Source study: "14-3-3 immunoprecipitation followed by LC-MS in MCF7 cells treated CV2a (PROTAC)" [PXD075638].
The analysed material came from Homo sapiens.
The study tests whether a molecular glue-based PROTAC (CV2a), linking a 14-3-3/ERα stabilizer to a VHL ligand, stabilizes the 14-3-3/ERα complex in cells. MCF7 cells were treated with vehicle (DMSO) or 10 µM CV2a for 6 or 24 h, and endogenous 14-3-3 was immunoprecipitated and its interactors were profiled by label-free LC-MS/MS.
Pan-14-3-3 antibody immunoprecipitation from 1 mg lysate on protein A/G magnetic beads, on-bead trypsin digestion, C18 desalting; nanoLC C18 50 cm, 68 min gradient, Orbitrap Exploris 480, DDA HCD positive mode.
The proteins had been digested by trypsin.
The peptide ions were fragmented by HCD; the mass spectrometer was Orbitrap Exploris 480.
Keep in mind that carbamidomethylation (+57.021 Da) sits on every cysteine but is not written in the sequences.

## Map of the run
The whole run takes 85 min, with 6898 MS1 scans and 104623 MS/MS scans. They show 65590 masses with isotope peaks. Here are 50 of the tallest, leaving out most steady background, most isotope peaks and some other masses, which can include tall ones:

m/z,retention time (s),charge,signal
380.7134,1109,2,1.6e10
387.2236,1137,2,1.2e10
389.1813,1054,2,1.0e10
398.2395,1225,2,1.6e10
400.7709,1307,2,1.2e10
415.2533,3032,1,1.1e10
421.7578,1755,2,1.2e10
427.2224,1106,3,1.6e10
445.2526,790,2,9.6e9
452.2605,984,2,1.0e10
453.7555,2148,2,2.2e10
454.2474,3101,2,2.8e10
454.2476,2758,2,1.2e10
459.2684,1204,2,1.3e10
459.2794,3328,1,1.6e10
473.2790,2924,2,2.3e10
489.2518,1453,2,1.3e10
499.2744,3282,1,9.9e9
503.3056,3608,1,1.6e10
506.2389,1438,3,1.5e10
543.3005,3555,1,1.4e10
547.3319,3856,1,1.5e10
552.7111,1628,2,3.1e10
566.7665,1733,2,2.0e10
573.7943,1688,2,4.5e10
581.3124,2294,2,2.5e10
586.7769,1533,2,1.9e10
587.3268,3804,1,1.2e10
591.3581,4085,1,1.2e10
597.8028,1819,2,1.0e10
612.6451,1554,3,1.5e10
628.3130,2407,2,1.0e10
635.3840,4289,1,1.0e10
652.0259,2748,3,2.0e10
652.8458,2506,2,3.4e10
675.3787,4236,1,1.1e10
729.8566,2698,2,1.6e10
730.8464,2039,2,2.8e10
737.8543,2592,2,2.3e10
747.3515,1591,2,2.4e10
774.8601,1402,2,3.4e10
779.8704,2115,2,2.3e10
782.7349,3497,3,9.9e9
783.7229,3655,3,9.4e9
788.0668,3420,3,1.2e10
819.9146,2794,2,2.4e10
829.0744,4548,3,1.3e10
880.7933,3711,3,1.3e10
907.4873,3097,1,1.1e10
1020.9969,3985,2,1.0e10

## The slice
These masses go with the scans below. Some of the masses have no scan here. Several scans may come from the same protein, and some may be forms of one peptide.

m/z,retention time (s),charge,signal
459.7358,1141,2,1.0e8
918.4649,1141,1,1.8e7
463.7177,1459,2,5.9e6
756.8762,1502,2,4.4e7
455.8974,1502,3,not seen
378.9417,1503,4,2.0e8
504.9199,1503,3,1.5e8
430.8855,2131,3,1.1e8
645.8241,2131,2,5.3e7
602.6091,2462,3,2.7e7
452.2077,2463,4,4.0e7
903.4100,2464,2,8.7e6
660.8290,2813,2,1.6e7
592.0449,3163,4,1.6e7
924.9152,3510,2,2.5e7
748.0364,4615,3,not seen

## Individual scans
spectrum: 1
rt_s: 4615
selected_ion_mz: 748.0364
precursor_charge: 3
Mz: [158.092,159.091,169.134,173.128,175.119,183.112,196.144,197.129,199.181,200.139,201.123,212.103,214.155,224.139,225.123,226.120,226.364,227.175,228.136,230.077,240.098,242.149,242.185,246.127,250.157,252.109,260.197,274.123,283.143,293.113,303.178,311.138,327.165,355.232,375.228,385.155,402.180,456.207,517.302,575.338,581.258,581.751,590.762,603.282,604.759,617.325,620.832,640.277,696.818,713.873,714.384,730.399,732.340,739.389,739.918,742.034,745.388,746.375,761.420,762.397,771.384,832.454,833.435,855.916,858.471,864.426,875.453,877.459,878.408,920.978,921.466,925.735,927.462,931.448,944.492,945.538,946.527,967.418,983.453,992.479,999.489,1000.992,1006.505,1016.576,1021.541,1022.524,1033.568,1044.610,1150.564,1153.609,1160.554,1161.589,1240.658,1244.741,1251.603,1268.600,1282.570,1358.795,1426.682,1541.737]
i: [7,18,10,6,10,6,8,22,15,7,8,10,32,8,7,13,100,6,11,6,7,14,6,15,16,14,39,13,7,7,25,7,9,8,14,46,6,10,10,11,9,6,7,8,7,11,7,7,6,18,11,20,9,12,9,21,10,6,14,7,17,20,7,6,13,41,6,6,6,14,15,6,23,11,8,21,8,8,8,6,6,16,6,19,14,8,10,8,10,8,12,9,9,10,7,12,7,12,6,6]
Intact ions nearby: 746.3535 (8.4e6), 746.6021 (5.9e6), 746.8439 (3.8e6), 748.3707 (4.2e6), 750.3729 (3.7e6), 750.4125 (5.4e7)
Interpretation: QLCLWDGESHALAWSIDLK (secure, 99%)
Protein: Echinoderm microtubule-associated protein-like 3 (EML3, Q32P44)
Fragment annotation: 159.09 imm. W, 214.16 a2, 224.14 b2-18, 225.12 b2-17, 242.15 b2, 242.19 y2-18, 260.20 y2, 375.23 y3, 385.16 b3-17, 402.18 b3, 575.34 y5, 604.76 b10-18^2, 620.83 y11^2, 640.28 b11-18^2, 696.82 b12-18^2, 713.87 y13^2, 732.34 b13-18^2, 742.03 prec-18^3, 761.42 y6, 771.38 y14^2, 832.45 y7, 855.92 y15-17^2, 864.43 y15^2, 920.98 y16^2, 945.54 y8, 983.45 b17-17^2, 992.48 y17-17^2, 1000.99 y17^2, 1016.58 y9, 1240.66 y11, 1541.74 y14

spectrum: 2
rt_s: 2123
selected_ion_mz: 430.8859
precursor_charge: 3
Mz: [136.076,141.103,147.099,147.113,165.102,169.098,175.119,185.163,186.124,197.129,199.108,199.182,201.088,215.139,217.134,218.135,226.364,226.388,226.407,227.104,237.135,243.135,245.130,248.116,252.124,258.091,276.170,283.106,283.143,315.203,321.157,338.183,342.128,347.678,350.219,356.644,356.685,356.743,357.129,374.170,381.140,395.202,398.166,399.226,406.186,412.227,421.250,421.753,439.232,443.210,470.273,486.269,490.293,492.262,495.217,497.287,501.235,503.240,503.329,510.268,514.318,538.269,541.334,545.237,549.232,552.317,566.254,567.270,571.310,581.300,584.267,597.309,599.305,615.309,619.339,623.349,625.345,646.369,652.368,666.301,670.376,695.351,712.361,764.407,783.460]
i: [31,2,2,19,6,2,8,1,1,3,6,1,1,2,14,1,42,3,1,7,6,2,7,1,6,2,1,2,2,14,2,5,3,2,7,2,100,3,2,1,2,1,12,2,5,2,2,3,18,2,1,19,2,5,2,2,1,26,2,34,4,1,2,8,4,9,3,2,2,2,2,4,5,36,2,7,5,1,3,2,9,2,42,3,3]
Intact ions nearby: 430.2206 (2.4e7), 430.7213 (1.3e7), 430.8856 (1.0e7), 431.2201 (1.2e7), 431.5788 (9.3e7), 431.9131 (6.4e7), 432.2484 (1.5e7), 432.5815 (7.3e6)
Interpretation: VHLFQYPCAR (secure, 99%)
Protein: Echinoderm microtubule-associated protein-like 3 (EML3, Q32P44)
Fragment annotation: 136.08 imm. Y, 175.12 y1, 237.14 b2, 252.12 y4^2, 350.22 b3, 406.19 y3, 497.29 b4, 503.24 y4, 625.35 b5, 666.30 y5
Looks chimeric with: VKLEAEIATYR [z=3] - 338.18 y2, 439.23 y3, 510.27 y4, 541.33 b5, 623.35 y5, 670.38 b6, 783.46 b7

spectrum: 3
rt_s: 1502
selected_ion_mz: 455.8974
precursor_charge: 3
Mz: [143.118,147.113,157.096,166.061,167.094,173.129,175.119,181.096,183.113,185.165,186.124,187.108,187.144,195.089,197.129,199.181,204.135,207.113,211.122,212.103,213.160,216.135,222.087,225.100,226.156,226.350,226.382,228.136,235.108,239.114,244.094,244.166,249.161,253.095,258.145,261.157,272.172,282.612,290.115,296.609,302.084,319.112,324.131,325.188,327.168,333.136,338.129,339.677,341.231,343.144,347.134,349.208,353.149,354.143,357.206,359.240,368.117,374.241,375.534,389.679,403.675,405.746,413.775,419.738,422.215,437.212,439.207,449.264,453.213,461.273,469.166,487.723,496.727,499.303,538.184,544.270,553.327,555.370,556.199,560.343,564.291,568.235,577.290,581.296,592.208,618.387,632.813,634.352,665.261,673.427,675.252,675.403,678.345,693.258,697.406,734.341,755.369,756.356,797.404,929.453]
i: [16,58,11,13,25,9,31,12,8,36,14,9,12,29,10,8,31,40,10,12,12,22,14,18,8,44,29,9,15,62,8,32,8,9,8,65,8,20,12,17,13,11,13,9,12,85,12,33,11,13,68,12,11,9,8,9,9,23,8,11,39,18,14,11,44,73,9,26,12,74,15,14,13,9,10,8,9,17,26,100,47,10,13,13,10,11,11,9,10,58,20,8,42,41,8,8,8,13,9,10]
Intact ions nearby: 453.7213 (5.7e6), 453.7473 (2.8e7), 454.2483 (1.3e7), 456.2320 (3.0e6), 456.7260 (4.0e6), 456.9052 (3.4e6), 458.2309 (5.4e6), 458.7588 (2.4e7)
Interpretation: THDDSHLVSLGGK (secure, 99%)
Protein: Echinoderm microtubule-associated protein-like 3 (EML3, Q32P44)
Fragment annotation: 147.11 y1, 185.17 LV-28 internal, 186.12 y2-18, 187.11 y2-17, 204.14 y2, 211.12 a2, 213.16 LV internal, 225.10 SH internal, 228.14 LGG internal, 239.11 b2, 253.10 HD internal, 258.15 SLG internal, 261.16 y3, 338.13 b6-18^2, 347.13 b6^2, 354.14 b3, 374.24 y4, 403.68 b7^2, 405.75 y8^2, 422.22 y12^3, 449.26 y9^2, 453.21 b8^2, 461.27 y5, 469.17 b4, 487.72 b9-18^2, 496.73 b9^2, 544.27 b10-18^2, 556.20 b5, 560.34 y6, 564.29 y11^2, 665.26 a6, 673.43 y7, 675.25 b6-18, 693.26 b6

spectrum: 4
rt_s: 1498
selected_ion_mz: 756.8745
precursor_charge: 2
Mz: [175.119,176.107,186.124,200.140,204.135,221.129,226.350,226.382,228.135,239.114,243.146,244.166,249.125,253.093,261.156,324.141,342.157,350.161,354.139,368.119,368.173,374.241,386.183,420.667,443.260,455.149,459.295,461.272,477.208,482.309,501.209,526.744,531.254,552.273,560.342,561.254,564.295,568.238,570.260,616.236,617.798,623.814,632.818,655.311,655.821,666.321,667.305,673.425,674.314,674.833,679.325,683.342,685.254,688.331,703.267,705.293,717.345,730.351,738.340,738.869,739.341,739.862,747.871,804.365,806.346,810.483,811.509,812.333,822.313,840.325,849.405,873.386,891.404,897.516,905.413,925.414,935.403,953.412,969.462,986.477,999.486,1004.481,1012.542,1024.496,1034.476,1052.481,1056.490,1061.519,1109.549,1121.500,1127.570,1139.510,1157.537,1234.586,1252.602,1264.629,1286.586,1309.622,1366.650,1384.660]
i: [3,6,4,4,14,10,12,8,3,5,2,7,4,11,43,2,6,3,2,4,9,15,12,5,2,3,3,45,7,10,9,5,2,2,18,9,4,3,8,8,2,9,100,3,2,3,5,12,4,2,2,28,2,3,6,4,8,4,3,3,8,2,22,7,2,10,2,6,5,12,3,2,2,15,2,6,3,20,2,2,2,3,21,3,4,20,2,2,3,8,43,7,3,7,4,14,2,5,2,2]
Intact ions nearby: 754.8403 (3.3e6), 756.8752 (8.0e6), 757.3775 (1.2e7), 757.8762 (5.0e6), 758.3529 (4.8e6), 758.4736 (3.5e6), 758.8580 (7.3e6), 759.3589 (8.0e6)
Relative to scan 3, the neutral mass is about 147.06 Da heavier. The peaks in common include that scan's y2, y3, y4, y5, y6 and y7. Shifted by that mass: scan 3's b2 to 386.18 (b3 here), b3 to 501.21 (b4 here), b4 to 616.24 (b5 here), b5 to 703.27 (b6 here), b6 to 840.33 (b7 here).
Interpretation: FTHDDSHLVSLGGK (secure, 99%)
Protein: Echinoderm microtubule-associated protein-like 3 (EML3, Q32P44)
Fragment annotation: 186.12 y2-18, 204.14 y2, 221.13 a2, 228.14 LGG internal, 239.11 TH internal, 243.15 y3-18, 249.13 b2, 253.09 HD internal, 261.16 y3, 354.14 THD internal, 368.12 HDD internal, 368.17 b3-18, 374.24 y4, 386.18 b3, 420.67 b7^2, 443.26 y5-18, 455.15 HDDS internal, 461.27 y5, 477.21 b8^2, 501.21 b4, 526.74 b9^2, 560.34 y6, 561.25 b10-18^2, 570.26 b10^2, 616.24 b5, 617.80 b11-18^2, 623.81 y12-18^2, 632.82 y12^2, 655.31 b12^2, 673.43 y7, 674.83 y13-17^2, 683.34 y13^2, 685.25 b6-18, 703.27 b6, 747.87 prec-18^2, 810.48 y8, 812.33 a7, 822.31 b7-18, 840.33 b7, 897.52 y9, 925.41 a8, 935.40 b8-18, 953.41 b8, 1012.54 y10, 1034.48 b9-18, 1052.48 b9, 1109.55 y11-18, 1121.50 b10-18, 1127.57 y11, 1139.51 b10, 1234.59 b11-18, 1252.60 b11, 1264.63 y12, 1309.62 b12, 1366.65 b13

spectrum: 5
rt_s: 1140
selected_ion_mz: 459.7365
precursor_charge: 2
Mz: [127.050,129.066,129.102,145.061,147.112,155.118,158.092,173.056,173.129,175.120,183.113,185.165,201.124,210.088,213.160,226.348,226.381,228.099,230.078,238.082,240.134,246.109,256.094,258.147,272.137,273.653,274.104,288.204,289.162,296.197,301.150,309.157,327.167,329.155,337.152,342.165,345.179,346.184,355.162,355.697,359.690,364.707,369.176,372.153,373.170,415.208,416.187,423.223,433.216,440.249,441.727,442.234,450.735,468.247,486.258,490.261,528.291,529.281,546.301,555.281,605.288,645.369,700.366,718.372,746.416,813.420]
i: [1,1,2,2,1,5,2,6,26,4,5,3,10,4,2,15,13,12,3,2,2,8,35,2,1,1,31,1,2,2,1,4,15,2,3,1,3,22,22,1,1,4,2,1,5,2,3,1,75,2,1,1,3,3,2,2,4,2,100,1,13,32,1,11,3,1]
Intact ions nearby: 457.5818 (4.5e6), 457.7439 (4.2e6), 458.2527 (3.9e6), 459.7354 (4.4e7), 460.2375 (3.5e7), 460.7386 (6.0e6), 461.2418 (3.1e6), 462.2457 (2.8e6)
Interpretation: DGTVLSGGGR (secure, 98%)
Protein: Echinoderm microtubule-associated protein-like 3 (EML3, Q32P44)
Fragment annotation: 145.06 a2, 158.09 y1-17, 173.06 b2, 173.13 TV-28 internal, 175.12 y1, 183.11 TV-18 internal, 185.17 VL-28 internal, 201.12 TV internal, 213.16 VL internal, 240.13 GTV-18 internal, 246.11 a3, 256.09 b3-18, 258.15 GTV internal, 272.14 y3-17, 273.65 y6^2, 274.10 b3, 289.16 y3, 329.16 y4-17, 345.18 a4, 346.18 y4, 355.16 b4-18, 364.71 y8-18^2, 373.17 b4, 415.21 y5-18, 416.19 y5-17, 433.22 y5, 450.74 prec-18^2, 468.25 b5-18, 486.26 b5, 528.29 y6-18, 546.30 y6, 555.28 b6-18, 645.37 y7, 746.42 y8

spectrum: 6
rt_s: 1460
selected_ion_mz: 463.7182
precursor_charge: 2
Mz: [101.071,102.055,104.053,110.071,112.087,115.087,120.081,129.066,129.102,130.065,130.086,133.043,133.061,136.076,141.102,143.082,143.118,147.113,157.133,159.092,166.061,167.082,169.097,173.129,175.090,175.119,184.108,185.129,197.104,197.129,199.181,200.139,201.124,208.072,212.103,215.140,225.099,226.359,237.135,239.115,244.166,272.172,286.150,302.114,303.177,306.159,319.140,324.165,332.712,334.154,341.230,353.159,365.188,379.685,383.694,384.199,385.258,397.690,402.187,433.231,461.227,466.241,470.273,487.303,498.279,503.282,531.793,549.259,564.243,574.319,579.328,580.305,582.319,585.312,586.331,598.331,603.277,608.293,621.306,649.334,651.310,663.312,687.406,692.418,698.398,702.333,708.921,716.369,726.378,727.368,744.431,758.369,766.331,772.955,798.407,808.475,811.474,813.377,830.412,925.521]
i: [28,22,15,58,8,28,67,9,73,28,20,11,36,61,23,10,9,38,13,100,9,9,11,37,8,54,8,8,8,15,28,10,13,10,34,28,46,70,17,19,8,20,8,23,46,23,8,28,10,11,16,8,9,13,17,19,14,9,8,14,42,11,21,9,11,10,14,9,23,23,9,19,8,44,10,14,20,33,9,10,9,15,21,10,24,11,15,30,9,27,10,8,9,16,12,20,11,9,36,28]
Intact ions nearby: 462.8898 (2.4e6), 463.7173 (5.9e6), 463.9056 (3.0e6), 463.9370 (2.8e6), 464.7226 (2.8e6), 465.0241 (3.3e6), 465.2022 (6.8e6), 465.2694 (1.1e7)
Interpretation: SHVHFWN (probable, 90%)
Protein: Echinoderm microtubule-associated protein-like 3 (EML3, Q32P44)
Fragment annotation: 110.07 imm. H, 120.08 imm. F, 133.06 y1, 159.09 imm. W, 197.10 a2, 225.10 b2, 302.11 y2-17, 306.16 b3-18, 319.14 y2, 324.17 b3, 397.69 b6^2, 433.23 a4, 461.23 b4, 608.29 b5, 702.33 y5

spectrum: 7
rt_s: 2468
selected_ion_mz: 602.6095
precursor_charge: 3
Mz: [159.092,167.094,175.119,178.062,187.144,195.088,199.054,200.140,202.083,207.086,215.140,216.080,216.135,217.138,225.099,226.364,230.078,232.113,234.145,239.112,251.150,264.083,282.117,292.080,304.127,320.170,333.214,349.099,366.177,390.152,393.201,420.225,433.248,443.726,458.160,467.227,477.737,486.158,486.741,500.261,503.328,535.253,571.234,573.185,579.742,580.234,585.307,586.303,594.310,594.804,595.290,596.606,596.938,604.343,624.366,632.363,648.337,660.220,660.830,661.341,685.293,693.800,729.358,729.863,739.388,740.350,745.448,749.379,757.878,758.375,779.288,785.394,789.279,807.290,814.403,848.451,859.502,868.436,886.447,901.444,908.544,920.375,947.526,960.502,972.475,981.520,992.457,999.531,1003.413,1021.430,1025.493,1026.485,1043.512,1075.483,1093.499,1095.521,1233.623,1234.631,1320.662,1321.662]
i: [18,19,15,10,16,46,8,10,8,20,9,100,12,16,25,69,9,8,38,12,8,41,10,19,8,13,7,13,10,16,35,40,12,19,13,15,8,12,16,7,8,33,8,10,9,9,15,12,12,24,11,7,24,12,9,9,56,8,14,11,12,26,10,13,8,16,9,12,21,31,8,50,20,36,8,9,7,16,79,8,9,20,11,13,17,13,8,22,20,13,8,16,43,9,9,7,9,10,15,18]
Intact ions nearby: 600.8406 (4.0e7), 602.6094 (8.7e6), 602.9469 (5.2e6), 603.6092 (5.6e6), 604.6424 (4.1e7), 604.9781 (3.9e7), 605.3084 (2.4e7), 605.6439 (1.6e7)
Interpretation: CMGHSSFITHLDWSK (secure, 99%)
Protein: Echinoderm microtubule-associated protein-like 3 (EML3, Q32P44)
Fragment annotation: 159.09 imm. W, 167.09 GH-28 internal, 187.14 IT-28 internal, 195.09 GH internal, 207.09 HS-18 internal, 215.14 IT internal, 216.14 y2-18, 225.10 HS internal, 234.15 y2, 239.11 TH internal, 251.15 HL internal, 264.08 a2, 282.12 GHS internal, 292.08 b2, 349.10 b3, 366.18 HLD internal, 393.20 y6^2, 420.23 y3, 443.73 y7^2, 458.16 a4, 467.23 THLD internal, 486.16 b4, 500.26 y8^2, 535.25 y4, 573.19 b5, 579.74 b10^2, 596.61 prec-18^3, 596.94 prec-17^3, 648.34 y5, 660.22 b6, 660.83 y11^2, 693.80 b12^2, 729.36 y12^2, 729.86 y12^2 isotope, 757.88 y13^2, 758.38 y13^2 isotope, 785.39 y6, 789.28 b7-18, 807.29 b7, 814.40 y14-18^2, 868.44 y7-18, 886.45 y7, 920.38 b8, 981.52 y8-18, 999.53 y8, 1003.41 b9-18, 1021.43 b9, 1233.62 y10, 1234.63 y10 isotope, 1320.66 y11, 1321.66 y11 isotope

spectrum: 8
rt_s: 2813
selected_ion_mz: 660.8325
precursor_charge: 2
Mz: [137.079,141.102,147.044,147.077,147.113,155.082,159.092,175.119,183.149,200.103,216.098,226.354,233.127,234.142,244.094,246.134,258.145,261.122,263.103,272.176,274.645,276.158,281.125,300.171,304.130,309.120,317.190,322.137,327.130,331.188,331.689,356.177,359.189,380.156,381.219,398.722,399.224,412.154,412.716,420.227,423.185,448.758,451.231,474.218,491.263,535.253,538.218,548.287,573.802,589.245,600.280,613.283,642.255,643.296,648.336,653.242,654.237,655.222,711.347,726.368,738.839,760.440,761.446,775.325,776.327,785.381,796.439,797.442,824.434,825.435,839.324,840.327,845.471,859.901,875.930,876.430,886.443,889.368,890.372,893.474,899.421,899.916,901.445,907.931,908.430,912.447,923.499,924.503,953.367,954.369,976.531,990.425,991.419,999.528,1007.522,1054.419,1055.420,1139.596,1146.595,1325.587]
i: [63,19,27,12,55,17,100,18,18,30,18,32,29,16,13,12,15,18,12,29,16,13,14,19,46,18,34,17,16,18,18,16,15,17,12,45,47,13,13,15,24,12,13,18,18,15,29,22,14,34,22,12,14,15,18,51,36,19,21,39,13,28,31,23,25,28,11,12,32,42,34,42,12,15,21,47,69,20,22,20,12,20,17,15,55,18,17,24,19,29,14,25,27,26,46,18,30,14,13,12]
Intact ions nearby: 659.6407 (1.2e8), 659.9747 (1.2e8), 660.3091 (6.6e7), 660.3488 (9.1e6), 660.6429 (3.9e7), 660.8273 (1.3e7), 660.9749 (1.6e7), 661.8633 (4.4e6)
Compared with scan 7, the neutral mass is about 485.16 Da lighter. The peaks in common include that scan's y2, y3, y4, y5, y7 and y8. Moved by the same mass, divided by the ion's charge: that scan's b7 to 322.14 (b3 here), b12^2 to 451.23 (b8^2 here).
Interpretation: SSFITHLDWSK (secure, 99%)
Protein: Echinoderm microtubule-associated protein-like 3 (EML3, Q32P44)
Fragment annotation: 147.08 a2, 147.11 y1, 159.09 imm. W, 234.14 y2, 304.13 b3-18, 322.14 b3, 420.23 y3, 451.23 b8^2, 491.26 y8-18^2, 535.25 y4, 573.80 y9^2, 648.34 y5, 886.44 y7, 901.45 b8, 999.53 y8, 1146.60 y9

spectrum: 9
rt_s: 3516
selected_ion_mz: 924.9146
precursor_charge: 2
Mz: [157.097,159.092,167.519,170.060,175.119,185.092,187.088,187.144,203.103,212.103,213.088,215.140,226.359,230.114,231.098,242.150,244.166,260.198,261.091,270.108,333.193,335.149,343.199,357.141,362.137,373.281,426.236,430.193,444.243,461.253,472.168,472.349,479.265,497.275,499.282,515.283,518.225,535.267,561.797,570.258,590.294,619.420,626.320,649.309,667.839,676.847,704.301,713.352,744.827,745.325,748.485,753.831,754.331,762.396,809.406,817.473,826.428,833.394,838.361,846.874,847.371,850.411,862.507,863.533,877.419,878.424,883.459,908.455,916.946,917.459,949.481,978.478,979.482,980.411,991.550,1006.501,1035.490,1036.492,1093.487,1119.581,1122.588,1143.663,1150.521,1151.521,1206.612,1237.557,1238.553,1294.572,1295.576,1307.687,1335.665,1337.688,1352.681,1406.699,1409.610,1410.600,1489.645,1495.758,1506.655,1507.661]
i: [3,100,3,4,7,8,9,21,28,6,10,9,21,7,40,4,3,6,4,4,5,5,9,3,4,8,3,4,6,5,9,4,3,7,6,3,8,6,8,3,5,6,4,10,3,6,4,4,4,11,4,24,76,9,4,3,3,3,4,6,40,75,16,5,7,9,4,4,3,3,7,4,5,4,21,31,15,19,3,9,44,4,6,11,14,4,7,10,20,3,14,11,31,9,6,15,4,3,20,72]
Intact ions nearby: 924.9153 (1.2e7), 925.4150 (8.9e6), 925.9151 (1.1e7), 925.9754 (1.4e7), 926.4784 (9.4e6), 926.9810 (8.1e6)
Interpretation: GVWPDGSDGTDINSLCR (secure, 99%)
Protein: Echinoderm microtubule-associated protein-like 3 (EML3, Q32P44)
Fragment annotation: 157.10 b2, 159.09 imm. W, 175.12 y1, 270.11 PDG internal, 335.15 y2, 357.14 PDGS internal, 430.19 DINS internal, 472.17 PDGSD internal, 535.27 y4, 649.31 y5, 744.83 y14-18^2, 745.33 y14-17^2, 753.83 y14^2, 762.40 y6, 838.36 y15-17^2, 846.87 y15^2, 877.42 y7, 978.48 y8, 1035.49 y9, 1036.49 y9 isotope, 1150.52 y10, 1237.56 y11, 1294.57 y12, 1409.61 y13, 1489.65 y14-17, 1506.66 y14

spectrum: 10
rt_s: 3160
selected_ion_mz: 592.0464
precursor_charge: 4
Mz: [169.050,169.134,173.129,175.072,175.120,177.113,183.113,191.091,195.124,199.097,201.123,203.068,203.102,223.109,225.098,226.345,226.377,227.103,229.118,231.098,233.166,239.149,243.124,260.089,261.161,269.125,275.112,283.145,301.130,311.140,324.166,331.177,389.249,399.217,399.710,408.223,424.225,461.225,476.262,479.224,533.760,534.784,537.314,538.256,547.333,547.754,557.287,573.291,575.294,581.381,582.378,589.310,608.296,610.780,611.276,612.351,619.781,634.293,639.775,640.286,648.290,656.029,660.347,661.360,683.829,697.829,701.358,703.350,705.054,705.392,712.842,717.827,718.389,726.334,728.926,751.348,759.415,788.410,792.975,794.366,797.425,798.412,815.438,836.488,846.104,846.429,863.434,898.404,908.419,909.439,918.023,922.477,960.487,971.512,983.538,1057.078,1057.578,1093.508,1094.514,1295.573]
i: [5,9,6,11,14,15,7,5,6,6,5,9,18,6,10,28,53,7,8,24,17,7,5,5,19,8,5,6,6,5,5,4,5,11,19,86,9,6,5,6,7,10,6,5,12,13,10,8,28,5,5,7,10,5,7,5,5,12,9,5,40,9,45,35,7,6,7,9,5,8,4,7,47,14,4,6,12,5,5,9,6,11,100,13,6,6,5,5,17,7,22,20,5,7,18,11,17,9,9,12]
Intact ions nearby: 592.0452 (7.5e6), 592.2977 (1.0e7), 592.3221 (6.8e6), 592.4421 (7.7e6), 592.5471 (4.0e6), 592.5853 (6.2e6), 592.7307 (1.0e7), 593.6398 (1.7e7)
Compared with scan 6, the neutral mass is about 1438.73 Da heavier. The peaks in common include scan 6's b2, b3, b4 and b5.
Interpretation: SHVHFWNWSGGVGVPGNGTLTR (secure, 99%)
Protein: Echinoderm microtubule-associated protein-like 3 (EML3, Q32P44)
Fragment annotation: 175.12 y1, 225.10 b2, 269.13 PGN internal, 301.13 WN internal, 324.17 b3, 389.25 y3, 399.22 y8-18^2, 399.71 y8-17^2, 408.22 y8^2, 461.23 b4, 547.75 b8^2, 608.30 b5, 610.78 b10-18^2, 611.28 b10-17^2, 619.78 b10^2, 639.78 b11-17^2, 648.29 b11^2, 661.36 y6, 697.83 b12^2, 701.36 y7-17, 717.83 b13-17^2, 718.39 y7, 726.33 b13^2, 794.37 b6, 797.43 y8-18, 798.41 y8-17, 815.44 y8, 908.42 b7, 971.51 y10, 1094.51 b8, 1295.57 b11

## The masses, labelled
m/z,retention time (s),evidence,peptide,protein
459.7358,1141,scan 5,DGTVLSGGGR,EML3
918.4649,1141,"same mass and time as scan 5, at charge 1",DGTVLSGGGR,EML3
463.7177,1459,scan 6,SHVHFWN,EML3
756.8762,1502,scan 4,FTHDDSHLVSLGGK,EML3
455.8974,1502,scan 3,THDDSHLVSLGGK,EML3
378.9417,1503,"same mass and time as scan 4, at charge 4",FTHDDSHLVSLGGK,EML3
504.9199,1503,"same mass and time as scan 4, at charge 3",FTHDDSHLVSLGGK,EML3
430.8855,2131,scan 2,VHLFQYPCAR,EML3
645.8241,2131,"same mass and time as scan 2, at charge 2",VHLFQYPCAR,EML3
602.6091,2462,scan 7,CMGHSSFITHLDWSK,EML3
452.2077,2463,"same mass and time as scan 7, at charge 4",CMGHSSFITHLDWSK,EML3
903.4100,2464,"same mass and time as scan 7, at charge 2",CMGHSSFITHLDWSK,EML3
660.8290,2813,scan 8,SSFITHLDWSK,EML3
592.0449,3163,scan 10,SHVHFWNWSGGVGVPGNGTLTR,EML3
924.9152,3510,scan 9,GVWPDGSDGTDINSLCR,EML3
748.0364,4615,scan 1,QLCLWDGESHALAWSIDLK,EML3

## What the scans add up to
- Scans 1, 2, 3, 4, 5, 6, 7, 8, 9 and 10: 10 peptides of Echinoderm microtubule-associated protein-like 3 (EML3, Q32P44). These scans cover residues 427-448, 525-534, 620-638, 722-736, 786-802, 818-827 and 847-860 of its 896 residues.